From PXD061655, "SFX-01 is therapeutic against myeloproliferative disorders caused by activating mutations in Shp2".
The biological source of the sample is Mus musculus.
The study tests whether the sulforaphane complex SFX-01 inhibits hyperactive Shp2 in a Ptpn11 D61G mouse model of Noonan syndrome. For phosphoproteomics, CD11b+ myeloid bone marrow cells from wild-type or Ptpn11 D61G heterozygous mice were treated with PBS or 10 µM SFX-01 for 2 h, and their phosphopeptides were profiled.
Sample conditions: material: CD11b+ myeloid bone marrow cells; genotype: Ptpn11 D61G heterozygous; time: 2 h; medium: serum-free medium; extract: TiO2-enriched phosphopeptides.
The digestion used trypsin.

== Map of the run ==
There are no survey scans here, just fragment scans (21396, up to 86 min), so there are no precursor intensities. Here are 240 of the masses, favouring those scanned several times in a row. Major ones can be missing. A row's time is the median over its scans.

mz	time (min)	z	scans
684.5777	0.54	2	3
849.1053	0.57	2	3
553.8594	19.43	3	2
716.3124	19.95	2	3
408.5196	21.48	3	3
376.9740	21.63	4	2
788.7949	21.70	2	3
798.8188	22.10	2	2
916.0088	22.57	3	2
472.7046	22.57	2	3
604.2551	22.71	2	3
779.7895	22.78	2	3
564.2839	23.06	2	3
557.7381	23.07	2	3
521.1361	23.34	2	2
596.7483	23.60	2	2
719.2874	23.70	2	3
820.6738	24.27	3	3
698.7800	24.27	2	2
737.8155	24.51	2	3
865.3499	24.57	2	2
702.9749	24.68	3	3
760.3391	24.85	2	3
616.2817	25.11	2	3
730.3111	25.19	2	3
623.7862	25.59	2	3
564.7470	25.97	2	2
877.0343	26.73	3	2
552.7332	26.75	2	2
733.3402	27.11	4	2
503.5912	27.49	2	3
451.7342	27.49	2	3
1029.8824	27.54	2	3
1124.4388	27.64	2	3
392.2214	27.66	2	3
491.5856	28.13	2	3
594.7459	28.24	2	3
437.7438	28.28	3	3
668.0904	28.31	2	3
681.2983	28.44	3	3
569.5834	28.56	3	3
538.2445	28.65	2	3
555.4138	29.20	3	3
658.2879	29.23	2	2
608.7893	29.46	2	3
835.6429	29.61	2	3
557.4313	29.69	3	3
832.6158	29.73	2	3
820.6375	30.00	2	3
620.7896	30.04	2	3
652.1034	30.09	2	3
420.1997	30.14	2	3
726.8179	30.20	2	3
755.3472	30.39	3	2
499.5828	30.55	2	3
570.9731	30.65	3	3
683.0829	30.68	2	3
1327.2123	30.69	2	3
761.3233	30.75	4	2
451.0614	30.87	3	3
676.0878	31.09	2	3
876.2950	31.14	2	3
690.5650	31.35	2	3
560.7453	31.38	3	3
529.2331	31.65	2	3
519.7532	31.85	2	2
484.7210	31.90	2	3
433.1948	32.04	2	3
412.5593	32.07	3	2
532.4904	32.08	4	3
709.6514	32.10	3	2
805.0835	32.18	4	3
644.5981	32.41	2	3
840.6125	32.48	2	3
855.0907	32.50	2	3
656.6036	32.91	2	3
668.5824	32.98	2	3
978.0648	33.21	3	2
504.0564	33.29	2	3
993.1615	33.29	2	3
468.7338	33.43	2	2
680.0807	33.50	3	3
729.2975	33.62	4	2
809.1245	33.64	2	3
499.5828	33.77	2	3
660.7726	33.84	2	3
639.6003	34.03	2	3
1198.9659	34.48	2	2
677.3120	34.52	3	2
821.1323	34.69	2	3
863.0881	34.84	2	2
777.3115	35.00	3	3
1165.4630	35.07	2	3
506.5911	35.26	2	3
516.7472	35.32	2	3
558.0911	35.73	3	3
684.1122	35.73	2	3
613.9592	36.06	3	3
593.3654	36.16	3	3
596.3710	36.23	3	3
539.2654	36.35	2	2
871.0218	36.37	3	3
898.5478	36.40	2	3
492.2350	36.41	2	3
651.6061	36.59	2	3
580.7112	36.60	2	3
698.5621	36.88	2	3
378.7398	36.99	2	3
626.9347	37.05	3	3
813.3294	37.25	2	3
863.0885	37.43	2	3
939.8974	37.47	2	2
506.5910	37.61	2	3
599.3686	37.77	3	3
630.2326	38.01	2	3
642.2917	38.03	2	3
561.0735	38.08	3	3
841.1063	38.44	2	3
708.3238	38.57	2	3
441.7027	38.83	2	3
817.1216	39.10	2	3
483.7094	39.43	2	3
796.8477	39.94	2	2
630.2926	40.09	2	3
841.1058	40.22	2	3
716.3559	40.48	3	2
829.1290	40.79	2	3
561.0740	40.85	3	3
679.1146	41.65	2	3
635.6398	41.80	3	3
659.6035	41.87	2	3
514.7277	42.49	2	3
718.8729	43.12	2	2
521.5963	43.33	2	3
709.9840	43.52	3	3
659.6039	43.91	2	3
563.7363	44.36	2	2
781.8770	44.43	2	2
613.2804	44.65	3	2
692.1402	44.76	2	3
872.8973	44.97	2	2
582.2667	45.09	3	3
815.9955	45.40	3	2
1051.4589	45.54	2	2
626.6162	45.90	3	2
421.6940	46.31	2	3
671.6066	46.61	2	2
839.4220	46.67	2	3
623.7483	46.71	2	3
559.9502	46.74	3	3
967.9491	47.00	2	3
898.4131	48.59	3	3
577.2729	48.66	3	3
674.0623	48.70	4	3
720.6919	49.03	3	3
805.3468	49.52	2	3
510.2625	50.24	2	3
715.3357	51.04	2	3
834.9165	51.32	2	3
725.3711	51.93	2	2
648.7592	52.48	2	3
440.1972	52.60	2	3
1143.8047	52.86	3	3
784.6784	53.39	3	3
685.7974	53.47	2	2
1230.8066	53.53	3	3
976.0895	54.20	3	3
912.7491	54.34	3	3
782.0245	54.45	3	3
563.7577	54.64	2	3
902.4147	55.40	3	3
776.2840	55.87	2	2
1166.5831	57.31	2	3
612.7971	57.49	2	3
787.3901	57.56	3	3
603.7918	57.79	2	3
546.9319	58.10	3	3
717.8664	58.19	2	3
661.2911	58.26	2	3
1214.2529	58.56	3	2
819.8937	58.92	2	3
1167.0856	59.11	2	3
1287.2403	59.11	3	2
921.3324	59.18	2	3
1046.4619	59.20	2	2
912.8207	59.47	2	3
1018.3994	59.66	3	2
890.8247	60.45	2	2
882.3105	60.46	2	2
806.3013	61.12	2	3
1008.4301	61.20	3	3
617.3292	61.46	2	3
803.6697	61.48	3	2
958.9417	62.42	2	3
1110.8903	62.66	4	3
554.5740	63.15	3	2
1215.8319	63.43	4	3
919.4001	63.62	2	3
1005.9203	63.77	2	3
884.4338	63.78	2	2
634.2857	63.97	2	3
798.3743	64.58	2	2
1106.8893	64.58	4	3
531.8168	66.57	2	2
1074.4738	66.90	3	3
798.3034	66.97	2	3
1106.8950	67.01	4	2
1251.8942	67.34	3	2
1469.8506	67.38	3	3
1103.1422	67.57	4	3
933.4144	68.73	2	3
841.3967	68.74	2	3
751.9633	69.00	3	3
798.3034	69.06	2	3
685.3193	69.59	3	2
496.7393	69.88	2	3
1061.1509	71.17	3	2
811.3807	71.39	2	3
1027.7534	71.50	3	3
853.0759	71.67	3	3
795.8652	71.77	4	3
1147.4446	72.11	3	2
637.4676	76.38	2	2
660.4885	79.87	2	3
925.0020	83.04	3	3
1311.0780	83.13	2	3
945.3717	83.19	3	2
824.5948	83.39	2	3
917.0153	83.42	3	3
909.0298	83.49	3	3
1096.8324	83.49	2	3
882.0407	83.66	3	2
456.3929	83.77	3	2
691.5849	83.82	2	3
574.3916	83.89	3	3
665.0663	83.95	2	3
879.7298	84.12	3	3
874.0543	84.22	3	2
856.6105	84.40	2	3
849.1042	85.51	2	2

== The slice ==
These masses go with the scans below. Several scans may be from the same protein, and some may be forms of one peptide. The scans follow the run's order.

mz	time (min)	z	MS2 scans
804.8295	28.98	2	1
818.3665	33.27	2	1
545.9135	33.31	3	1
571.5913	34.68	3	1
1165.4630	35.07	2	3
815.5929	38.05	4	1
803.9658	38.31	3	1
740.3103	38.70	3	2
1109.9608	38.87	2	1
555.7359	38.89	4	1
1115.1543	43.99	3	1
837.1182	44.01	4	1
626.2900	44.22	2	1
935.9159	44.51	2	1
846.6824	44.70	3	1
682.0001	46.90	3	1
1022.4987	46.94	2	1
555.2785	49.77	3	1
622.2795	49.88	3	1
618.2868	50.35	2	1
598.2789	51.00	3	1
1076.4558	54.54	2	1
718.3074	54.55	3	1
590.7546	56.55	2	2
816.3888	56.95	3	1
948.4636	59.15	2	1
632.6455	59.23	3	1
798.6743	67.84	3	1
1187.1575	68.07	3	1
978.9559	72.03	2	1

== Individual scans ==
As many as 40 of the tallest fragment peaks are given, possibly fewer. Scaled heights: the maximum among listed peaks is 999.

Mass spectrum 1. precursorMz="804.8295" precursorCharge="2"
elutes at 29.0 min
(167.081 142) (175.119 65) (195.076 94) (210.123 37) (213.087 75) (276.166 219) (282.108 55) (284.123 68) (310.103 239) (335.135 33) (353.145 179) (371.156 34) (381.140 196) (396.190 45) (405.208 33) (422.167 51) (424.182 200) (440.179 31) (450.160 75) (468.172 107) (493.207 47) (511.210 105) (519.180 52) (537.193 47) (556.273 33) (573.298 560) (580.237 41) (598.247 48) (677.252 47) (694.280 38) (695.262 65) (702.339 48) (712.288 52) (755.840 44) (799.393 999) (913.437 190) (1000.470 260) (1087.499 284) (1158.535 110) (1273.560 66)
Peak assignments: y1 +R = 175.119 | y2 +T = 276.166 | y3 +E = 405.208 | y5 +PA = 573.298 | y6 +E = 702.339 | y7 +P = 799.393 | y8 +N = 913.437 | y9 +S = 1000.470 | y10 +S = 1087.499 | y11 +A = 1158.535 | y12 +D = 1273.560 | y5-NH3 = 556.273 | b4-H3PO4 = 353.145 | b5-H3PO4 = 424.182 | b6-H3PO4 = 511.210 | b7-H3PO4 = 598.247 | b8-H3PO4 = 712.288 | prec-H3PO4(2+) = 755.840 | int PD = 213.087 | int PDA = 284.123 | int PDAS = 371.156
Ranked matches: {"AS(+79.97)PDASSNPEPAETR": 0.99}
Protein: Bridging integrator 2 (Bin2, D3Z6Q9)

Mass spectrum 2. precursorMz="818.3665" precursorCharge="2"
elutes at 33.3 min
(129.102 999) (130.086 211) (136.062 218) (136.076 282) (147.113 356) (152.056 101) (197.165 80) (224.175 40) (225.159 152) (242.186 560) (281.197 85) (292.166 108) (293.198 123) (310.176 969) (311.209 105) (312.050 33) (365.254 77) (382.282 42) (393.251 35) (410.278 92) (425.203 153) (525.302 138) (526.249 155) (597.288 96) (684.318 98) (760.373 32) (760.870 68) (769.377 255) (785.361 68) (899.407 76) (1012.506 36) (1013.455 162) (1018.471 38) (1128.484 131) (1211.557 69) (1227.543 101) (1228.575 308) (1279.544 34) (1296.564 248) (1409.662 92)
Peak assignments: y1 +K = 147.113 | y2 +Y = 310.176 | y3 +D = 425.203 | y4 +T = 526.249 | y5 +A = 597.288 | y6 +S = 684.318 | y7 +T = 785.361 | y8 +N = 899.407 | y9 +N = 1013.455 | y10 +D = 1128.484 | y11 +V = 1227.543 | b2 +KL = 242.186 | y1-H2O = 129.102 | y1-NH3 = 130.086 | y2-H2O = 292.166 | y12-H3PO4 = 1296.564 | y13-H3PO4 = 1409.662 | b2-H2O = 224.175 | b2-NH3 = 225.159 | b3-H3PO4 = 311.209 | b4-H3PO4 = 410.278 | b5-H3PO4 = 525.302 | b10-H3PO4 = 1012.506 | b12-H3PO4 = 1228.575 | prec-H3PO4(2+) = 769.377 | immonium Y = 136.076
Ranked matches: {"KLS(+79.97)VDNNTSATDYK": 0.99}
Protein: Supervillin (Svil, Q8K4L3)

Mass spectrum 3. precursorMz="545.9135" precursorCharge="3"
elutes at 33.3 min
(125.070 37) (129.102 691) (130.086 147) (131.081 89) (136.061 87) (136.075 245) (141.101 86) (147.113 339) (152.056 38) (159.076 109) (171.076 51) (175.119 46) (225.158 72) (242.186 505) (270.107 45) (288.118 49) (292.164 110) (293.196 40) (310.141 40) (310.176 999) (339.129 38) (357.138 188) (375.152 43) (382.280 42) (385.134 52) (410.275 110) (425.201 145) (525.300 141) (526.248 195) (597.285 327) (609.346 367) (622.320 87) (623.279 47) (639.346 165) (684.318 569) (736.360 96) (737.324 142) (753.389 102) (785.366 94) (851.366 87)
Same neutral mass as scan 2, in a different charge state and at about the same time. Recurring here: that scan's b2, y1, y2, y3, y4, y5, y6 and y7.
Peak assignments: y1 +K = 147.113 | y2 +Y = 310.176 | y3 +D = 425.201 | y4 +T = 526.248 | y5 +A = 597.285 | y6 +S = 684.318 | y7 +T = 785.366 | b2 +KL = 242.186 | b5 +S(+79.97)VD = 623.279 | b6 +N = 737.324 | b7 +N = 851.366 | y1-H2O = 129.102 | y1-NH3 = 130.086 | y2-H2O = 292.164 | b2-NH3 = 225.158 | b4-H3PO4 = 410.275 | b5-H3PO4 = 525.300 | b6-H3PO4 = 639.346 | b7-H3PO4 = 753.389 | int SA-CO = 131.081 | int SA = 159.076 | int ATD-H2O = 270.107 | int ATD = 288.118 | int SATD = 375.152 | immonium Y = 136.075
Ranked matches: {"KLS(+79.97)VDNNTSATDYK": 0.99}
Protein: Supervillin (Svil, Q8K4L3)

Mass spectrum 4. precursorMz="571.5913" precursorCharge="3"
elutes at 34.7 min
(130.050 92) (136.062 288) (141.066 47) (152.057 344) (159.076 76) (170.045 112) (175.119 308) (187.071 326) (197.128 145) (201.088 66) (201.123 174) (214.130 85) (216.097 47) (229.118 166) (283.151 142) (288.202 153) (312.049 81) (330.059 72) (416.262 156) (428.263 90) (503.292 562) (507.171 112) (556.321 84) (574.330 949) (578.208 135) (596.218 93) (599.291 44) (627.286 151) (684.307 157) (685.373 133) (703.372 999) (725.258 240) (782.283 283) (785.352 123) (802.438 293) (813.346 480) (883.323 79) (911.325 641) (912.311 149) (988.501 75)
Peak assignments: y1 +R = 175.119 | y2 +L = 288.202 | y3 +Q = 416.262 | y4 +S = 503.292 | y5 +A = 574.330 | y6 +E = 703.372 | y7 +V = 802.438 | y9 +GE = 988.501 | b2 +RG = 214.130 | b6 = 596.218 | b7 +E = 725.258 | b8 +G = 782.283 | b9 +E = 911.325 | y5-H2O = 556.321 | b3-H3PO4 = 283.151 | b5-H2O = 507.171 | b6-H2O = 578.208 | b7-H3PO4 = 627.286 | b8-H3PO4 = 684.307 | b9-H3PO4 = 813.346 | a9 = 883.323 | int SA-H2O = 141.066 | int SA = 159.076 | int EG = 187.071 | int AE = 201.088 | int EV-CO = 201.123 | int SQ = 216.097 | int EV = 229.118
Ranked matches: {"RGS(+79.97)GSAEGEVEASQLR": 0.95}
Protein: Transmembrane protein 40 (Tmem40, Q4FJU9)

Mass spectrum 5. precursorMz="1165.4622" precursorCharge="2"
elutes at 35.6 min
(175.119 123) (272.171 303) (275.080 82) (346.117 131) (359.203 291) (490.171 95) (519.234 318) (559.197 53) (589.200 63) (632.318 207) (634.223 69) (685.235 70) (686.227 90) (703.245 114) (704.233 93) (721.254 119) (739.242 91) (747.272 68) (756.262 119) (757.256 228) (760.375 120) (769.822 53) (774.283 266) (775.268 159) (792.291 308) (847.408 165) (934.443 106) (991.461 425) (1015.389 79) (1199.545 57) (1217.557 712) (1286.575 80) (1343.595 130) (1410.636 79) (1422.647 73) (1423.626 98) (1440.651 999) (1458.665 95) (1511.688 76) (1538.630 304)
Peak assignments: y1 +R = 175.119 | y2 +P = 272.171 | y3 +S = 359.203 | y4 +C(+57.02) = 519.234 | y5 +L = 632.318 | y6 +Q = 760.375 | y7 +S = 847.408 | y8 +S = 934.443 | y9 +G = 991.461 | y11 +PE = 1217.557 | y14 +PGS(+79.97) = 1538.630 | y14(2+) = 769.822 | b8 = 721.254 | b9 +A = 792.291 | y11-H2O = 1199.545 | y12-H3PO4 = 1286.575 | y13-H3PO4 = 1343.595 | y14-H3PO4 = 1440.651 | y15-H3PO4 = 1511.688 | b7-H2O = 589.200 | b8-H2O = 703.245 | b8-NH3 = 704.233 | b9-H2O = 774.283 | b9-NH3 = 775.268 | b12-H3PO4 = 1015.389 | int C(+57.02)N = 275.080 | int C(+57.02)NA = 346.117
Ranked matches: {"ASGSGSC(+57.02)NAPGS(+79.97)PEGSSQLC(+57.02)SPR": 0.99}
Protein: Bridging integrator 2 (Bin2, D3Z6Q9)

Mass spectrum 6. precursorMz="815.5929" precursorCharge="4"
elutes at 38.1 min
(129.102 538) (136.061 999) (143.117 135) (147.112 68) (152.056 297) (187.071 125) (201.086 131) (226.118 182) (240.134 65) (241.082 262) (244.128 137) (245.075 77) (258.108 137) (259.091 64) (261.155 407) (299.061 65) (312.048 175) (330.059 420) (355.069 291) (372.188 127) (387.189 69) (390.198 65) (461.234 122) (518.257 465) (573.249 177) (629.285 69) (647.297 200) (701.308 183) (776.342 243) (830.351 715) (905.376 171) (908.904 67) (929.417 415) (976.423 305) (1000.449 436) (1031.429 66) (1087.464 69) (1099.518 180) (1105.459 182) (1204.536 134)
Peak assignments: y1 +K = 147.112 | y2 +N = 261.155 | y3 +E = 390.198 | y4 +A = 461.234 | y5 +G = 518.257 | y6 +E = 647.297 | y7 +E = 776.342 | y8 +E = 905.376 | y9 +A = 976.423 | y10 +E = 1105.459 | y11 +V = 1204.536 | b3 +KEE = 387.189 | b5 +GE = 573.249 | b6 +Q = 701.308 | b7 +E = 830.351 | b8 +V = 929.417 | b9 +A = 1000.449 | b10 +V = 1099.518 | y1-H2O = 129.102 | y2-NH3 = 244.128 | y3-H2O = 372.188 | y6-H2O = 629.285 | y10-H2O = 1087.464 | y17-H3PO4(2+) = 908.904 | b2-H2O = 240.134 | int EG = 187.071 | int EA = 201.086 | int EE-H2O = 241.082 | int DE = 245.075 | int EQ = 258.108 | int EE = 259.091
Ranked matches: {"KEEGEQEVAVDEGS(+79.97)DENKVEAEEEGAENK with an M+2 precursor": 0.98}
Protein: High mobility group nucleosome-binding domain-containing protein 5 (Hmgn5, Q9JL35)

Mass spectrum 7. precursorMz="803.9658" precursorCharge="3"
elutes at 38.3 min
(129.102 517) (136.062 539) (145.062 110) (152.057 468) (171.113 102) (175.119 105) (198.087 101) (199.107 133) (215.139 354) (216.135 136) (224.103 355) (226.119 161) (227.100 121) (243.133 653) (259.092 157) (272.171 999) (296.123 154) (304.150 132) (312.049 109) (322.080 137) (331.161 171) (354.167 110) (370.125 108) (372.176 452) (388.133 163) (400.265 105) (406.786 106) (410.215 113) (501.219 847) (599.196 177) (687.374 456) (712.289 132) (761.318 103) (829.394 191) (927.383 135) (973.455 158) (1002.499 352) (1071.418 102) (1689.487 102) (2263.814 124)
Compared with scan 5, this peptide measures about 79.97 Da heavier. Shared peaks include that scan's y1 and y2. Moved by the same mass: that scan's y4 to 599.196, y5 to 712.289, y7 to 927.383, y9 to 1071.418.
Peak assignments: y1 +R = 175.119 | y2 +P = 272.171 | y4 +C(+57.02)S(+79.97) = 599.196 | y5 +L = 712.289 | y7 +SQ = 927.383 | y9 +GS = 1071.418 | y4-H3PO4 = 501.219 | y7-H3PO4 = 829.394 | y9-H3PO4 = 973.455 | b3-H2O = 198.087 | int APG = 226.119 | int PGS(+79.97) = 322.080
Ranked matches: {"ASGSGSC(+57.02)NAPGS(+79.97)PEGSSQLC(+57.02)S(+79.97)PR": 0.65, "ASGSGS(+79.97)C(+57.02)NAPGSPEGSSQLC(+57.02)S(+79.97)PR": 0.10, "AS(+79.97)GSGSC(+57.02)NAPGSPEGSSQLC(+57.02)S(+79.97)PR": 0.05, "ASGS(+79.97)GSC(+57.02)NAPGSPEGSSQLC(+57.02)S(+79.97)PR": 0.05}
Same sequence; the site is what is uncertain.
Protein: Bridging integrator 2 (Bin2, D3Z6Q9)

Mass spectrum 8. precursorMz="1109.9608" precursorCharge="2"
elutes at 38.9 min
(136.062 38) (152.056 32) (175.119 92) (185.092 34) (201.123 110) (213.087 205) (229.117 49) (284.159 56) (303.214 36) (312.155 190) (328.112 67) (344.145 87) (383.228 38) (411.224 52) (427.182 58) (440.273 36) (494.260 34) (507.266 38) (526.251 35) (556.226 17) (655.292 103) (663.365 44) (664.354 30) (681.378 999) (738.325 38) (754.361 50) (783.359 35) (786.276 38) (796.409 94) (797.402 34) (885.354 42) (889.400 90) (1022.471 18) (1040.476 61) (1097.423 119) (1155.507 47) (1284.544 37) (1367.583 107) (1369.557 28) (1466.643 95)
Peak assignments: y1 +R = 175.119 | y2 +K = 303.214 | y3 +H = 440.273 | y6 +PGS = 681.378 | y7 +D = 796.409 | y9 +ED = 1040.476 | y10 +D = 1155.507 | y11 +E = 1284.544 | b2 +DL = 229.117 | b3 +D = 344.145 | b5 +PD = 556.226 | b6 +V = 655.292 | b7 +V = 754.361 | y6-H2O = 663.365 | y6-NH3 = 664.354 | y9-H2O = 1022.471 | y12-H3PO4 = 1367.583 | y13-H3PO4 = 1466.643 | y14-H3PO4(2+) = 783.359 | y16-H3PO4(2+) = 889.400 | a2 = 201.123 | int DP-CO = 185.092 | int DP = 213.087 | int PDV = 312.155 | int DPD = 328.112 | int PDVV = 411.224 | int DPDV = 427.182 | int PGSHK = 507.266
Ranked matches: {"DLDPDVVT(+79.97)EDEDDPGSHKR": 0.99}
Protein: Bromodomain adjacent to zinc finger domain protein 1A (Baz1a, O88379)

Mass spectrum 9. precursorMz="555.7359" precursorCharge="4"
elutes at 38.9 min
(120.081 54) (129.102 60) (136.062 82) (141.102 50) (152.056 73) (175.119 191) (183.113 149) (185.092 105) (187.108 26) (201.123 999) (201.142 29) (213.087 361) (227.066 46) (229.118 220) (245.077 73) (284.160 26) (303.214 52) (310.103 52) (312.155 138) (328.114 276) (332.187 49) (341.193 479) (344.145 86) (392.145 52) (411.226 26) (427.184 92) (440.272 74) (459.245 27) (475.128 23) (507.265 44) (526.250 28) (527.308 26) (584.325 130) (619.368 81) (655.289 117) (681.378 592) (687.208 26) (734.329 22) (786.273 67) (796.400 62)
Peak assignments: y1 +R = 175.119 | y2 +K = 303.214 | y3 +H = 440.272 | y4 +S = 527.308 | y5 +G = 584.325 | y6 +P = 681.378 | y6(2+) = 341.193 | y7 +D = 796.400 | b2 +DL = 229.118 | b3 +D = 344.145 | b6 +PDV = 655.289 | y6-H2O(2+) = 332.187 | a2 = 201.123 | int DP-CO = 185.092 | int DP = 213.087 | int ED-H2O = 227.066 | int ED = 245.077 | int PDV = 312.155 | int DPD = 328.114 | int PDVV = 411.226 | int DPDV = 427.184 | int DEDD = 475.128 | int PGSHK = 507.265
Ranked matches: {"DLDPDVVT(+79.97)EDEDDPGSHKR with an M+1 precursor": 0.99}
Protein: Bromodomain adjacent to zinc finger domain protein 1A (Baz1a, O88379)

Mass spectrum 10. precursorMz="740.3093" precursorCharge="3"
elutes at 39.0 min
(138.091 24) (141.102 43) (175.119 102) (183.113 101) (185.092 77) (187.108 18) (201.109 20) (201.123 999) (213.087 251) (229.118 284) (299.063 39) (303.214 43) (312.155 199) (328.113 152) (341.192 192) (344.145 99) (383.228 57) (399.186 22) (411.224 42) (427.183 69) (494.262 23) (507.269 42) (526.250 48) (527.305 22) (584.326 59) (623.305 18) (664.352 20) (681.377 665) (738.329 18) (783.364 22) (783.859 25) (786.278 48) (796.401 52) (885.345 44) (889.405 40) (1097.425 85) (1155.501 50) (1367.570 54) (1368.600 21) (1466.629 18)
The same neutral mass as scan 8, in a different charge state and at about the same time. Recurring here: that scan's b2, b3, y1, y2, y6, y7 and y10.
Peak assignments: y1 +R = 175.119 | y2 +K = 303.214 | y4 +SH = 527.305 | y5 +G = 584.326 | y6 +P = 681.377 | y6(2+) = 341.192 | y7 +D = 796.401 | y10 +DED = 1155.501 | b2 +DL = 229.118 | b3 +D = 344.145 | y6-NH3 = 664.352 | y12-H3PO4 = 1367.570 | y14-H3PO4(2+) = 783.364 | y16-H3PO4(2+) = 889.405 | a2 = 201.123 | int DP-CO = 185.092 | int DP = 213.087 | int PDV = 312.155 | int DPD = 328.113 | int PDVV = 411.224 | int DPDV = 427.183 | int PGSHK = 507.269 | y14-H3PO4(2+) iso1 = 783.859
Ranked matches: {"DLDPDVVT(+79.97)EDEDDPGSHKR": 0.99}
Protein: Bromodomain adjacent to zinc finger domain protein 1A (Baz1a, O88379)

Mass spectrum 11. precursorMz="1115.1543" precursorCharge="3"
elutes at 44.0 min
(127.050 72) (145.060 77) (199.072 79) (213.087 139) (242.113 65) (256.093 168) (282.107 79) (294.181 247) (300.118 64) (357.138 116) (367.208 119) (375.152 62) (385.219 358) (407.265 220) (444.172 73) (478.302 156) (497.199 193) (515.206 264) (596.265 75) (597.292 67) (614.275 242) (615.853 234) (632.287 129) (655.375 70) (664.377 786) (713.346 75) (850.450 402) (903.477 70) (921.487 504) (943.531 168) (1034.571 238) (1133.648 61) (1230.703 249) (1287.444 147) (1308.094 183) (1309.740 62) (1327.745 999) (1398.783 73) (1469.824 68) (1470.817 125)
Peak assignments: y3 +HTK = 385.219 | y5 +PD = 597.292 | y7 +PR = 850.450 | y8 +A = 921.487 | y9 +I = 1034.571 | y10 +V = 1133.648 | y11 +P = 1230.703 | y11(2+) = 615.853 | y12 +P = 1327.745 | y12(2+) = 664.377 | y13 +A = 1398.783 | y14 +A = 1469.824 | b2 +GS = 145.060 | b4 +ET = 375.152 | b7 +SAV = 632.287 | y3-H2O = 367.208 | y4-NH3(2+) = 242.113 | y8-H2O = 903.477 | y12-H2O = 1309.740 | y12-H2O(2+) = 655.375 | b2-H2O = 127.050 | b3-H2O = 256.093 | b4-H2O = 357.138 | b5-H2O = 444.172 | b6-H2O = 515.206 | b7-H2O = 614.275 | b8-H2O = 713.346 | int PD = 213.087 | int PPV = 294.181 | int PPVI = 407.265 | int PPVIA = 478.302
Ranked matches: {"GSETSAVVT(+79.97)EEDDDDEDAAPPVIAPRPDHTK": 0.80, "GSETS(+79.97)AVVTEEDDDDEDAAPPVIAPRPDHTK": 0.10}
Same sequence; the site is what is uncertain.
Protein: Serine/threonine-protein kinase PAK 2 (Pak2, Q8CIN4)

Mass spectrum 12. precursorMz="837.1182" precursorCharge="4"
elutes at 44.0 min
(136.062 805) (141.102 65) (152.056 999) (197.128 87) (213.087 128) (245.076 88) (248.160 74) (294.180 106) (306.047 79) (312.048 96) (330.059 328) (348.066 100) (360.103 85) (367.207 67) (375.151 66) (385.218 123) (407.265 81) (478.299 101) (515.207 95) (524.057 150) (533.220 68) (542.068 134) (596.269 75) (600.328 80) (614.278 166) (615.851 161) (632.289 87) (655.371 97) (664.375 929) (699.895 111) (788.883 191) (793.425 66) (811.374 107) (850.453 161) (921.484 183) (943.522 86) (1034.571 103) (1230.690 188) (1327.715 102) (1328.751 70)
Peak assignments: y2 +TK = 248.160 | y3 +H = 385.218 | y7 = 850.453 | y8 +A = 921.484 | y9 +I = 1034.571 | y11 +PV = 1230.690 | y11(2+) = 615.851 | y12(2+) +P = 664.375 | y13(2+) +A = 699.895 | y22(3+) = 811.374 | b4 = 375.151 | b6 +SA = 533.220 | b7 +V = 632.289 | y3-H2O = 367.207 | y12-H2O(2+) = 655.371 | b6-H2O = 515.207 | b7-H2O = 614.278 | int PV = 197.128 | int PD = 213.087 | int ED = 245.076 | int PPV = 294.180 | int EDD = 360.103 | int PPVI = 407.265 | int PPVIA = 478.299
Ranked matches: {"GSETSAVVT(+79.97)EEDDDDEDAAPPVIAPRPDHTK with an M+2 precursor": 0.80, "GSETS(+79.97)AVVTEEDDDDEDAAPPVIAPRPDHTK with an M+2 precursor": 0.05}
Same sequence; the site is what is uncertain.
Protein: Serine/threonine-protein kinase PAK 2 (Pak2, Q8CIN4)

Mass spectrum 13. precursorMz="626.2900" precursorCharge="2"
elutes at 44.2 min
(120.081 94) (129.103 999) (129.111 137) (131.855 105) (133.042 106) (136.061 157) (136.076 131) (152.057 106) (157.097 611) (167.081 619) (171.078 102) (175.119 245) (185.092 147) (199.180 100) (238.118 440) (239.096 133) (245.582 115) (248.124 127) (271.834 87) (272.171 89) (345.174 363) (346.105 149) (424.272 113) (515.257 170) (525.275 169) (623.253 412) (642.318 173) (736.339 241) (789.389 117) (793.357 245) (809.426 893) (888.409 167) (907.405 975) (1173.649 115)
Peak assignments: y3 +SAA = 248.124 | y4 +P = 345.174 | b5 = 623.253 | b6 +L = 736.339 | b7 +G = 793.357 | b8 +N = 907.405 | b5-H3PO4 = 525.275 | b8-H3PO4 = 809.426
Ranked matches: {"RGS(+79.97)LELGNPSAA": 0.90}
Protein: Supervillin (Svil, Q8K4L3)

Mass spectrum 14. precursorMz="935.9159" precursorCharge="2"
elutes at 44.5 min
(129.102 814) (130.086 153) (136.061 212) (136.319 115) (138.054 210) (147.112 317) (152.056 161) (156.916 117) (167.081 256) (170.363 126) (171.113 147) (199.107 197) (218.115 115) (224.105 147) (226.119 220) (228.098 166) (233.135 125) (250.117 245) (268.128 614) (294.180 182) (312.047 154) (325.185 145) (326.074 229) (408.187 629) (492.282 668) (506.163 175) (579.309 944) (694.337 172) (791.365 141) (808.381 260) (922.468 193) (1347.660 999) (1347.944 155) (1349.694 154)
Peak assignments: y1 +K = 147.112 | y2 +F = 294.180 | y4 +PT = 492.282 | y5 +S = 579.309 | y6 +D = 694.337 | y7 +N = 808.381 | y12 = 1347.660 | b3 +TGS(+79.97) = 326.074 | y1-H2O = 129.102 | y1-NH3 = 130.086 | y7-NH3 = 791.365 | b3-H3PO4 = 228.098 | b5-H2O = 506.163 | int PT-CO = 171.113 | int PT = 199.107
Ranked matches: {"TGS(+79.97)PTPSNQLNDSPTFK": 0.95}
Protein: Histone-lysine N-methyltransferase SETD2 (Setd2, E9Q5F9)

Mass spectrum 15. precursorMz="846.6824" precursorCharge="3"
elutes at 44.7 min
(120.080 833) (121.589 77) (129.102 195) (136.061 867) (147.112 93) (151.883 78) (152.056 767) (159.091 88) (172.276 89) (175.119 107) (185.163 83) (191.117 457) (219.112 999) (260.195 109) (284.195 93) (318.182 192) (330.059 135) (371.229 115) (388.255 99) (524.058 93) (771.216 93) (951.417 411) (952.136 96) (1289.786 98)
Peak assignments: y1 +K = 147.112 | y2 +L = 260.195 | y3 +Q = 388.255 | y8 = 951.417 | b2 +FA = 219.112 | b3 +V = 318.182 | y1-H2O = 129.102 | y3-NH3 = 371.229 | a2 = 191.117 | int AVL = 284.195 | immonium F = 120.080
Ranked matches: {"FAVLNDSDKS(+79.97)DDEASSC(+57.02)NDQLK": 0.45, "FAVLNDS(+79.97)DKSDDEASSC(+57.02)NDQLK": 0.40}
Same sequence; the site is what is uncertain.
Protein: Interferon-induced helicase C domain-containing protein 1 (Ifih1, Q8R5F7)

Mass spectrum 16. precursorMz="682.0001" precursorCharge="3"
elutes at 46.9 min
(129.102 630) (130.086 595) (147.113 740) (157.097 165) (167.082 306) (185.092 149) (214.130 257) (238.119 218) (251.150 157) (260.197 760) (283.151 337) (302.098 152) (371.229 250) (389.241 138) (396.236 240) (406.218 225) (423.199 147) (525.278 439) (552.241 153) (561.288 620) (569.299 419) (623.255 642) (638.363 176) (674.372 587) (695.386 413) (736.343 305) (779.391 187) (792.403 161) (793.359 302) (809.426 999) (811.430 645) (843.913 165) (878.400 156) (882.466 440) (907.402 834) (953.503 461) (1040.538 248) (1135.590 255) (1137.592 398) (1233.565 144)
Against scan 13, this peptide measures about 792.41 Da heavier. Shared peaks include that scan's b5, b6, b7 and b8. Moved by the same mass: that scan's y3 to 1040.538 (y10 here), y4 to 1137.592 (y11 here).
Peak assignments: y1 +K = 147.113 | y2 +L = 260.197 | y3 +E = 389.241 | y5 +GD = 561.288 | y6 +L = 674.372 | y7 +H = 811.430 | y7(2+) = 406.218 | y8 +A = 882.466 | y9 +A = 953.503 | y10 +S = 1040.538 | y11 +P = 1137.592 | y11(2+) = 569.299 | b2 +RG = 214.130 | b5 +S(+79.97)LE = 623.255 | b6 +L = 736.343 | b7 +G = 793.359 | b8 +N = 907.402 | b12 = 1233.565 | y1-H2O = 129.102 | y1-NH3 = 130.086 | y3-H2O = 371.229 | b3-H3PO4 = 283.151 | b4-H3PO4 = 396.236 | b5-H3PO4 = 525.278 | b6-H3PO4 = 638.363 | b7-H3PO4 = 695.386 | b8-H3PO4 = 809.426 | b12-H3PO4 = 1135.590 | b16-H3PO4(2+) = 779.391 | b17-H3PO4(2+) = 843.913 | int PS-CO = 157.097 | int PS-H2O = 167.082 | int PS = 185.092 | int HL = 251.150 | int GDE = 302.098 | int HLGD = 423.199
Ranked matches: {"RGS(+79.97)LELGNPSAAHLGDELK": 0.99}
Protein: Supervillin (Svil, Q8K4L3)

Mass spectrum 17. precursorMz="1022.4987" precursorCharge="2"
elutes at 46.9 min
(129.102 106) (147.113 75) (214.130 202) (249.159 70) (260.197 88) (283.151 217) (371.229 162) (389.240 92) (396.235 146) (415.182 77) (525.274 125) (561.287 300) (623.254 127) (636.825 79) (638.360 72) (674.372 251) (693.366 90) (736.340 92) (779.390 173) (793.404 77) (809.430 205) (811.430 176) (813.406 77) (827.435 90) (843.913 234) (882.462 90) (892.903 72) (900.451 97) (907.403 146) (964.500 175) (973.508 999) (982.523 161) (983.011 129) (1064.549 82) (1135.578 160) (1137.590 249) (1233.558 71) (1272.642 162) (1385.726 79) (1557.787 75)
The same neutral mass as scan 16, at another charge and at about the same time. Recurring here: scan 16's y1, y2, y3, y5, y6, y7, y8 and y11.
Peak assignments: y1 +K = 147.113 | y2 +L = 260.197 | y3 +E = 389.240 | y5 +GD = 561.287 | y6 +L = 674.372 | y7 +H = 811.430 | y8 +A = 882.462 | y11 +PSA = 1137.590 | b2 +RG = 214.130 | b5 +S(+79.97)LE = 623.254 | b6 +L = 736.340 | b8 +GN = 907.403 | b12 = 1233.558 | b17(2+) = 892.903 | y1-H2O = 129.102 | y3-H2O = 371.229 | b3-H3PO4 = 283.151 | b4-H3PO4 = 396.235 | b5-H3PO4 = 525.274 | b6-H3PO4 = 638.360 | b8-H3PO4 = 809.430 | b11-H3PO4 = 1064.549 | b12-H3PO4 = 1135.578 | b13-H3PO4 = 1272.642 | b13-H3PO4(2+) = 636.825 | b14-H3PO4 = 1385.726 | b14-H3PO4(2+) = 693.366 | b16-H3PO4 = 1557.787 | b16-H3PO4(2+) = 779.390 | b17-H3PO4(2+) = 843.913 | b18-H3PO4(2+) = 900.451 | prec-H3PO4(2+) = 973.508 | int LGDE = 415.182
Ranked matches: {"RGS(+79.97)LELGNPSAAHLGDELK": 0.99}
Protein: Supervillin (Svil, Q8K4L3)

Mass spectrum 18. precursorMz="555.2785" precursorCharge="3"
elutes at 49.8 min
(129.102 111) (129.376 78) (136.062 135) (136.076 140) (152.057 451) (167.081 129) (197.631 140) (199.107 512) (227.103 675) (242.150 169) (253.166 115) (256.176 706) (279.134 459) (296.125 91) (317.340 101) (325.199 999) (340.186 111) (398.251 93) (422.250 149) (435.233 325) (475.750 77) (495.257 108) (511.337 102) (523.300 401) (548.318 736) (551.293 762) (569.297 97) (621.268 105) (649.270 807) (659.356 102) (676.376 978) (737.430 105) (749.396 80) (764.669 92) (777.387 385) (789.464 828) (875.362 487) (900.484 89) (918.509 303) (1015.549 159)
Peak assignments: y2 +PY = 279.134 | y3 +R = 435.233 | y4 +L = 548.318 | y5 +Q = 676.376 | y6 +L = 789.464 | y7 +E = 918.509 | y8 +P = 1015.549 | b2 +RV = 256.176 | b5 +S(+79.97)PE = 649.270 | b7 +PE = 875.362 | y5-NH3 = 659.356 | y7-H2O = 900.484 | b3-H3PO4 = 325.199 | b4-H3PO4 = 422.250 | b5-H3PO4 = 551.293 | b7-H3PO4 = 777.387 | int PE-CO = 199.107 | int PE = 227.103 | int LQ = 242.150 | int PEL = 340.186 | int QLR = 398.251 | int LQLR = 511.337 | int PELQLR = 737.430 | immonium Y = 136.076
Ranked matches: {"RVS(+79.97)PEPELQLRPY": 0.99}
Protein: Interferon-induced helicase C domain-containing protein 1 (Ifih1, Q8R5F7)

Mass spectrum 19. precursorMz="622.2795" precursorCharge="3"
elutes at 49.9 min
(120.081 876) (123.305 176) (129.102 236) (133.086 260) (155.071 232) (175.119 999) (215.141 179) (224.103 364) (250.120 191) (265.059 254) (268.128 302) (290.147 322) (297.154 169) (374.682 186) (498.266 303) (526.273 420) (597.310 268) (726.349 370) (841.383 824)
Peak assignments: y1 +R = 175.119 | y2 +D = 290.147 | y4 +HV = 526.273 | y5 +A = 597.310 | y6 +E = 726.349 | y7 +D = 841.383 | b2 +S(+79.97)P = 265.059 | b3-H3PO4 = 268.128 | int TI = 215.141 | immonium F = 120.081
Ranked matches: {"S(+79.97)PTIGFNNLDEAHVDR": 0.90, "SPT(+79.97)IGFNNLDEAHVDR": 0.05}
Same sequence; the site is what is uncertain.
Protein: Ras GTPase-activating-like protein IQGAP2 (Iqgap2, Q3UQ44)

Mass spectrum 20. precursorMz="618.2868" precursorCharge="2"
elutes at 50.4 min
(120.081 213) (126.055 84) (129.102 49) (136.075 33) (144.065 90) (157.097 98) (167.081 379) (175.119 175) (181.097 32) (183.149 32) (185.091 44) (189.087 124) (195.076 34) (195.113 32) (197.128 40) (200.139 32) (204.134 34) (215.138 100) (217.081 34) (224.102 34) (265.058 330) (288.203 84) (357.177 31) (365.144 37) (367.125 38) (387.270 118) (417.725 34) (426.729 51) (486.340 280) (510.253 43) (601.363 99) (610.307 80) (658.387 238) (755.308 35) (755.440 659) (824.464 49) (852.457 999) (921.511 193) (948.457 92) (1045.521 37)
Peak assignments: y1 +R = 175.119 | y2 +L = 288.203 | y3 +V = 387.270 | y4 +V = 486.340 | y5 +D = 601.363 | y6 +G = 658.387 | y7 +P = 755.440 | y9(2+) +PS(+79.97) = 510.253 | b2 +DT = 217.081 | y8-H3PO4 = 824.464 | y9-H3PO4 = 921.511 | a2 = 189.087 | int PS(+79.97) = 265.058
Ranked matches: {"DTPS(+79.97)PGDVVLR": 0.99}
Protein: Bridging integrator 2 (Bin2, D3Z6Q9)

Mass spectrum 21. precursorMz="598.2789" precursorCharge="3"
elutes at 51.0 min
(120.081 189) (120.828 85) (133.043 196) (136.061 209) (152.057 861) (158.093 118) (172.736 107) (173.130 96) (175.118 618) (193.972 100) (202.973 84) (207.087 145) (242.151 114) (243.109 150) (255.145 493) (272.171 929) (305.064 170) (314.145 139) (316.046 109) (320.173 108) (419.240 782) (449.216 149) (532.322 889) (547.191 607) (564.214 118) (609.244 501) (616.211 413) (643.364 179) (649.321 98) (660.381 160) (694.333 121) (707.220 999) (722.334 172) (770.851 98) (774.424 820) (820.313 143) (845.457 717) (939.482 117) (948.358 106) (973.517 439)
Peak assignments: y1 +R = 175.118 | y2 +P = 272.171 | y3 +F = 419.240 | y4 +I = 532.322 | y5 +Q = 660.381 | y6 +N = 774.424 | y7 +A = 845.457 | y8 +Q = 973.517 | b2 +HS(+79.97) = 305.064 | b4 +LE = 547.191 | b5 +C(+57.02) = 707.220 | b6 +I = 820.313 | b7 +Q = 948.358 | y1-NH3 = 158.093 | y2-NH3 = 255.145 | y5-NH3 = 643.364 | b2-H3PO4 = 207.087 | b3-H3PO4 = 320.173 | b4-H3PO4 = 449.216 | b5-H3PO4 = 609.244 | b6-H3PO4 = 722.334 | int IQ = 242.151 | int NQ = 243.109 | int QAN = 314.145 | immonium F = 120.081 | immonium C(cam) = 133.043
Ranked matches: {"HS(+79.97)LEC(+57.02)IQANQIFPR": 0.99}
Protein: Phosphatidylinositol-3,5-bisphosphate 3-phosphatase MTMR3 (Mtmr3, Q8K296)

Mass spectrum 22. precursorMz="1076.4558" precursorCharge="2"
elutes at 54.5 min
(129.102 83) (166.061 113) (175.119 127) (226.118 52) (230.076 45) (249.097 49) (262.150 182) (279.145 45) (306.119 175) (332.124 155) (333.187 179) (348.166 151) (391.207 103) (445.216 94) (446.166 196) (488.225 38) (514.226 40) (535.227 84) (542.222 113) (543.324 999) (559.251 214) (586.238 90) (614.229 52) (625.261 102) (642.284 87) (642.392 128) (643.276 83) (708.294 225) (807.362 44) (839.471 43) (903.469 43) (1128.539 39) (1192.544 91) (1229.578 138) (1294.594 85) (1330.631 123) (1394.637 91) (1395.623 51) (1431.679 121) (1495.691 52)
Peak assignments: y1 +R = 175.119 | y2 +S = 262.150 | y3 +A = 333.187 | y5 +PL = 543.324 | y6 +V = 642.392 | y8 +NM(+15.99) = 903.469 | y10 +C(+57.02)E = 1192.544 | y12 +TT = 1394.637 | y13 +T = 1495.691 | y8-CH4SO = 839.471 | y10-CH4SO = 1128.539 | y12-CH4SO = 1330.631 | y13-CH4SO = 1431.679 | b3-H3PO4 = 332.124 | b4-H3PO4 = 446.166 | b5-H3PO4 = 559.251 | int DN = 230.076
Ranked matches: {"S(+79.97)FDNLTTTC(+57.02)ENM(+15.99)VPLASR": 0.99}
Protein: Phosphatidylinositol-3,5-bisphosphate 3-phosphatase MTMR3 (Mtmr3, Q8K296)

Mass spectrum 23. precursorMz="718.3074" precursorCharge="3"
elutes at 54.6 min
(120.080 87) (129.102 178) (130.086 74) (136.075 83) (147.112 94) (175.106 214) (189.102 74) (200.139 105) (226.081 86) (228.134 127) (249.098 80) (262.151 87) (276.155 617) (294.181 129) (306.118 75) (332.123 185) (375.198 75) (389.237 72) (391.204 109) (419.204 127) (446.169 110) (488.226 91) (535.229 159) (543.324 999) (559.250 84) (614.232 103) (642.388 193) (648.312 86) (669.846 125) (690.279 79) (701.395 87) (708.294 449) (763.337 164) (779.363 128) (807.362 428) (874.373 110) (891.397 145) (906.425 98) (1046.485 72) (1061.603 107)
Peak assignments: y2 +SR = 262.151 | y5 +PLA = 543.324 | y6 +V = 642.388 | b3-H3PO4 = 332.123 | b4-H3PO4 = 446.169 | b5-H3PO4 = 559.250 | immonium F = 120.080
Ranked matches: {"S(+79.97)FDNLTTTC(+57.02)ENM(+15.99)VPLASR with an M+1 precursor": 0.75}
Protein: Phosphatidylinositol-3,5-bisphosphate 3-phosphatase MTMR3 (Mtmr3, Q8K296), if the peptide is right

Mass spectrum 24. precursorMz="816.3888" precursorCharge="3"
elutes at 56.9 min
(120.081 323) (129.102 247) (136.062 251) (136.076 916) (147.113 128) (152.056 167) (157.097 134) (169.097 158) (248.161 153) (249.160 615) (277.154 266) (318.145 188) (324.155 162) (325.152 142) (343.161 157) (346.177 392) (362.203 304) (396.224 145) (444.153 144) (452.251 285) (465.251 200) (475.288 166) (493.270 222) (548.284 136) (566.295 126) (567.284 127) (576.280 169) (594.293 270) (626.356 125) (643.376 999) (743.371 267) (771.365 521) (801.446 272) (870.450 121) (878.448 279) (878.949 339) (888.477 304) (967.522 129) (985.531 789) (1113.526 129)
Peak assignments: y1 +K = 147.113 | y2 +T = 248.161 | y3 +N = 362.203 | y4 +L = 475.288 | y6 +PA = 643.376 | y8 +GT = 801.446 | y9 +S = 888.477 | y10 +P = 985.531 | y10(2+) = 493.270 | y17(2+) = 878.448 | b2 +YL = 277.154 | b3 +S(+79.97) = 444.153 | y1-H2O = 129.102 | y6-NH3 = 626.356 | y10-H2O = 967.522 | b3-H3PO4 = 346.177 | b5-H3PO4 = 594.293 | a2 = 249.160 | int PA = 169.097 | int PPE = 324.155 | int PSGT = 343.161 | int PALN = 396.224 | int PPEK = 452.251 | immonium F = 120.081 | immonium Y = 136.076 | y17(2+) iso1 = 878.949
Ranked matches: {"YLS(+79.97)FTPPEKDGFPSGTPALNTK": 0.90, "YLSFT(+79.97)PPEKDGFPSGTPALNTK": 0.05}
Same sequence; the site is what is uncertain.
Protein: Serine/threonine-protein kinase PAK 2 (Pak2, Q8CIN4)

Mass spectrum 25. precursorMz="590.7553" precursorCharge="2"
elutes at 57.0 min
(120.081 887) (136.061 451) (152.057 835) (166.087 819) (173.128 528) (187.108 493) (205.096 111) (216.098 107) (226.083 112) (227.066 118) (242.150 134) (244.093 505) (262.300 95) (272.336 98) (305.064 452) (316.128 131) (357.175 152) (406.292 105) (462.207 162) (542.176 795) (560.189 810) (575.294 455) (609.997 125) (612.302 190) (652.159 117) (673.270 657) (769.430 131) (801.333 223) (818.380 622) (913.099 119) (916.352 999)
Peak assignments: y1 +F = 166.087 | b2 +HS(+79.97) = 305.064 | b5 +PSA = 560.189 | b6 +L = 673.270 | b7 +Q = 801.333 | b8 +D = 916.352 | b5-H3PO4 = 462.207 | b5-H2O = 542.176 | b6-H3PO4 = 575.294 | b8-H3PO4 = 818.380 | int QD-CO = 216.098 | int LQ = 242.150 | int QD = 244.093 | int LQD = 357.175 | int PSALQD = 612.302 | immonium F = 120.081
Ranked matches: {"HS(+79.97)PSALQDVF": 0.98}
Protein: Bromodomain adjacent to zinc finger domain protein 1A (Baz1a, O88379)

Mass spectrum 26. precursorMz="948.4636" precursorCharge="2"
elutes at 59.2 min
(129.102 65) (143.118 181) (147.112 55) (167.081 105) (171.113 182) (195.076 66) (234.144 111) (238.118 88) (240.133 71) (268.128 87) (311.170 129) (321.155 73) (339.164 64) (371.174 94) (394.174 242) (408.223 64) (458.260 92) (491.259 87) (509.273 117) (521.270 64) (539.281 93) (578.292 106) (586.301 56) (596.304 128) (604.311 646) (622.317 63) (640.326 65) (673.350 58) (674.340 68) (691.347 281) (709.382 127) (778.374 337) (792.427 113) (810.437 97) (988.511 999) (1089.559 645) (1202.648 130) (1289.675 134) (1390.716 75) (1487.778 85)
Peak assignments: y1 +K = 147.112 | y2 +S = 234.144 | y3 +C(+57.02) = 394.174 | y5 +PL = 604.311 | y6 +S = 691.347 | y7 +S = 778.374 | y9 +PI = 988.511 | y10 +T = 1089.559 | y11 +I = 1202.648 | y12 +S = 1289.675 | y13 +T = 1390.716 | y14 +P = 1487.778 | b2 +GL = 171.113 | y1-H2O = 129.102 | y5-H2O = 586.301 | b4-H3PO4 = 311.170 | b5-H3PO4 = 408.223 | b6-H3PO4 = 509.273 | b7-H3PO4 = 596.304 | b8-H3PO4 = 709.382 | b9-H3PO4 = 810.437 | a2 = 143.118 | int PLC(+57.02) = 371.174
Ranked matches: {"GLAS(+79.97)PTSITPISSPLC(+57.02)SK": 0.99}
Protein: Supervillin (Svil, Q8K4L3)

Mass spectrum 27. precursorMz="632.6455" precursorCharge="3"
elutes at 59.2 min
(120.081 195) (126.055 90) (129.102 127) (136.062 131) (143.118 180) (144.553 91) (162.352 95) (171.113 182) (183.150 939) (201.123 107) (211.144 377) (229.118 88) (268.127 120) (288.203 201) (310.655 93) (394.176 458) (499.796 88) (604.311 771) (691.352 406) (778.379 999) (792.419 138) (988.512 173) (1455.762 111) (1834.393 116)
The same neutral mass as scan 26, at another charge and at about the same time. The peaks in common include that scan's b2, y3, y5, y6, y7 and y9.
Peak assignments: y3 +C(+57.02)SK = 394.176 | y5 +PL = 604.311 | y6 +S = 691.352 | y7 +S = 778.379 | y9 +PI = 988.512 | b2 +GL = 171.113 | y1-H2O = 129.102 | a2 = 143.118 | int PI-CO = 183.150 | int SI = 201.123 | int PI = 211.144
Ranked matches: {"GLAS(+79.97)PTSITPISSPLC(+57.02)SK": 0.50, "GLASPTSIT(+79.97)PISSPLC(+57.02)SK": 0.25, "GLASPTS(+79.97)ITPISSPLC(+57.02)SK": 0.10}
Same sequence; the site is what is uncertain.
Protein: Supervillin (Svil, Q8K4L3)

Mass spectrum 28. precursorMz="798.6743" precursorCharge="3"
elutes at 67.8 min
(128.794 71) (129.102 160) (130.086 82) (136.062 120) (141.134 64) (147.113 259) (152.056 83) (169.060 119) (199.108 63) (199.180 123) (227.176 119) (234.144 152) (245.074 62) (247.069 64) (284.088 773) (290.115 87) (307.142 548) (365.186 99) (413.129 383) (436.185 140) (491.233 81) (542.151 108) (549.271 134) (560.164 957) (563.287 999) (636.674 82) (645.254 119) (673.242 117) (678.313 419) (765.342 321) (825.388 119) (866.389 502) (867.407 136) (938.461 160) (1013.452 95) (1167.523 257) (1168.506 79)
Peak assignments: y1 +K = 147.113 | y2 +C(+57.02) = 307.142 | y3 +E = 436.185 | y4 +L = 549.271 | y5 +E = 678.313 | y6 +S = 765.342 | y7 +T = 866.389 | y10 +SDV = 1167.523 | b2 +II = 227.176 | y1-H2O = 129.102 | y1-NH3 = 130.086 | y2-NH3 = 290.115 | a2 = 199.180
Ranked matches: {"IIS(+79.97)ENSMDSAVSDVTSELEC(+57.02)K": 0.30, "IISENS(+79.97)MDSAVSDVTSELEC(+57.02)K": 0.30, "IISENSMDS(+79.97)AVSDVTSELEC(+57.02)K": 0.25}
Same sequence; the site is what is uncertain.
Protein: Histone-lysine N-methyltransferase SETD2 (Setd2, E9Q5F9)

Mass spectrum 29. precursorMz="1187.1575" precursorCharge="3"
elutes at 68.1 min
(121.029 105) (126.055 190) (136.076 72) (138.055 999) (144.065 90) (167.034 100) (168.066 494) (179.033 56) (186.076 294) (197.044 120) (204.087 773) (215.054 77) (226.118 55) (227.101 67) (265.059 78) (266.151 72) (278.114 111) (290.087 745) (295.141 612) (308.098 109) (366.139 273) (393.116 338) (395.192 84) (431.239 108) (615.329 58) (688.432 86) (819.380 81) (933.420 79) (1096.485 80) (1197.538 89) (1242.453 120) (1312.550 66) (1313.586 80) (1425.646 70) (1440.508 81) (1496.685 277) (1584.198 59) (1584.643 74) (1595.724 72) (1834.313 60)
Peak assignments: -
Ranked matches: not identified

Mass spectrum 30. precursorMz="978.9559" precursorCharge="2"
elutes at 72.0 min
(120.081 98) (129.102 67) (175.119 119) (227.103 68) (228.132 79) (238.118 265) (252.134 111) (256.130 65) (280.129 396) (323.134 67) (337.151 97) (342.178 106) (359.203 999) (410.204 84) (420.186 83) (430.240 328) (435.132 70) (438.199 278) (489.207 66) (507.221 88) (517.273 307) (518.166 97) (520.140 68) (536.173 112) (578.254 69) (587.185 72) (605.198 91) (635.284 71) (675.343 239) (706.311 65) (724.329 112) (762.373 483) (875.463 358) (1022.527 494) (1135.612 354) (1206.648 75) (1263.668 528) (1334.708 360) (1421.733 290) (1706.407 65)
Peak assignments: y1 +R = 175.119 | y3 +PS = 359.203 | y4 +A = 430.240 | y5 +S = 517.273 | y7 +SA = 675.343 | y8 +S = 762.373 | y9 +L = 875.463 | y10 +F = 1022.527 | y11 +L = 1135.612 | y12 +A = 1206.648 | y13 +G = 1263.668 | y14 +A = 1334.708 | y15 +S = 1421.733 | b4 = 435.132 | b5 +T = 536.173 | y3-NH3 = 342.178 | b3-H3PO4 = 280.129 | b4-H3PO4 = 337.151 | b5-H3PO4 = 438.199 | b5-H2O = 518.166 | b6-H2O = 605.198 | b9-H3PO4 = 724.329 | int PGT-H2O = 238.118 | int PGT = 256.130 | immonium F = 120.081
Ranked matches: {"(+42.01)-GT(+79.97)PGTSAGALFLSSASAPSR": 0.99}
Protein: Splicing factor ESS-2 homolog (Ess2, O70279)

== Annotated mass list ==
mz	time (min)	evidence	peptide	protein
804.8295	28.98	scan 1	AS(+79.97)PDASSNPEPAETR	Bin2
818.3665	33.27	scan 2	KLS(+79.97)VDNNTSATDYK	Svil
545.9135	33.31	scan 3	KLS(+79.97)VDNNTSATDYK	Svil
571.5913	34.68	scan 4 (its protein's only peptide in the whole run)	RGS(+79.97)GSAEGEVEASQLR	Tmem40 (rests on one peptide)
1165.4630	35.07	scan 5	ASGSGSC(+57.02)NAPGS(+79.97)PEGSSQLC(+57.02)SPR	Bin2
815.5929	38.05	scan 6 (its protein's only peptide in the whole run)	KEEGEQEVAVDEGS(+79.97)DENKVEAEEEGAENK with an M+2 precursor	Hmgn5 (rests on one peptide)
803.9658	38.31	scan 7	ASGSGSC(+57.02)NAPGS(+79.97)PEGSSQLC(+57.02)S(+79.97)PR (site uncertain)	Bin2
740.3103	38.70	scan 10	DLDPDVVT(+79.97)EDEDDPGSHKR	Baz1a
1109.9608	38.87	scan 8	DLDPDVVT(+79.97)EDEDDPGSHKR	Baz1a
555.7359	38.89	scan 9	DLDPDVVT(+79.97)EDEDDPGSHKR with an M+1 precursor	Baz1a
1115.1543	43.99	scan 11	GSETSAVVT(+79.97)EEDDDDEDAAPPVIAPRPDHTK (site uncertain)	Pak2
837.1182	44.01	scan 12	GSETSAVVT(+79.97)EEDDDDEDAAPPVIAPRPDHTK with an M+2 precursor (site uncertain)	Pak2
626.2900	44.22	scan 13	RGS(+79.97)LELGNPSAA	Svil
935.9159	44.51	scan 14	TGS(+79.97)PTPSNQLNDSPTFK	Setd2
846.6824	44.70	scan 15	FAVLNDSDKS(+79.97)DDEASSC(+57.02)NDQLK (site uncertain)	Ifih1
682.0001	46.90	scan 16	RGS(+79.97)LELGNPSAAHLGDELK	Svil
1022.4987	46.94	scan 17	RGS(+79.97)LELGNPSAAHLGDELK	Svil
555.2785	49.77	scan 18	RVS(+79.97)PEPELQLRPY	Ifih1
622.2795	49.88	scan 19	S(+79.97)PTIGFNNLDEAHVDR (site uncertain)	Iqgap2
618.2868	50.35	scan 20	DTPS(+79.97)PGDVVLR	Bin2
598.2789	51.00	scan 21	HS(+79.97)LEC(+57.02)IQANQIFPR	Mtmr3
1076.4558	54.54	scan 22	S(+79.97)FDNLTTTC(+57.02)ENM(+15.99)VPLASR	Mtmr3
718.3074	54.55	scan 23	S(+79.97)FDNLTTTC(+57.02)ENM(+15.99)VPLASR with an M+1 precursor (uncertain)	Mtmr3, if the peptide is right
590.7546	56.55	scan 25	HS(+79.97)PSALQDVF	Baz1a
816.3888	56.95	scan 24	YLS(+79.97)FTPPEKDGFPSGTPALNTK (site uncertain)	Pak2
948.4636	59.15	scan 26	GLAS(+79.97)PTSITPISSPLC(+57.02)SK	Svil
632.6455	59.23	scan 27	GLAS(+79.97)PTSITPISSPLC(+57.02)SK (site uncertain)	Svil
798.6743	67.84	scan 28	IIS(+79.97)ENSMDSAVSDVTSELEC(+57.02)K (site uncertain)	Setd2
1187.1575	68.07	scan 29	unknown	-
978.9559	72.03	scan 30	(+42.01)-GT(+79.97)PGTSAGALFLSSASAPSR	Ess2

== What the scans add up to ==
- Scans 1, 5, 7 and 20: 3 peptides of Bridging integrator 2 (Bin2, D3Z6Q9). These scans cover residues 377-387 and 419-456 of its 489 residues.
- Scans 2, 3, 13, 16, 17, 26 and 27: 4 peptides of Supervillin (Svil, Q8K4L3). These scans cover residues 855-868, 958-976 and 1178-1195 of its 2170 residues.
- Scans 8, 9, 10 and 25: 2 peptides of Bromodomain adjacent to zinc finger domain protein 1A (Baz1a, O88379). These scans cover residues 725-743 and 1338-1347 of its 1555 residues.
- Scans 11, 12 and 24: 2 peptides of Serine/threonine-protein kinase PAK 2 (Pak2, Q8CIN4). These scans cover residues 139-191 of its 524 residues.
- Scans 14 and 28: 2 peptides of Histone-lysine N-methyltransferase SETD2 (Setd2, E9Q5F9). These scans cover residues 612-628 and 1857-1877 of its 2537 residues.
- Scans 15 and 18: 2 peptides of Interferon-induced helicase C domain-containing protein 1 (Ifih1, Q8R5F7). These scans cover residues 300-312 and 639-660 of its 1025 residues.
- Scans 21 and 22: 2 peptides of Phosphatidylinositol-3,5-bisphosphate 3-phosphatase MTMR3 (Mtmr3, Q8K296). These scans cover residues 7-20 and 613-630 of its 1196 residues. Scan 23 may belong here too.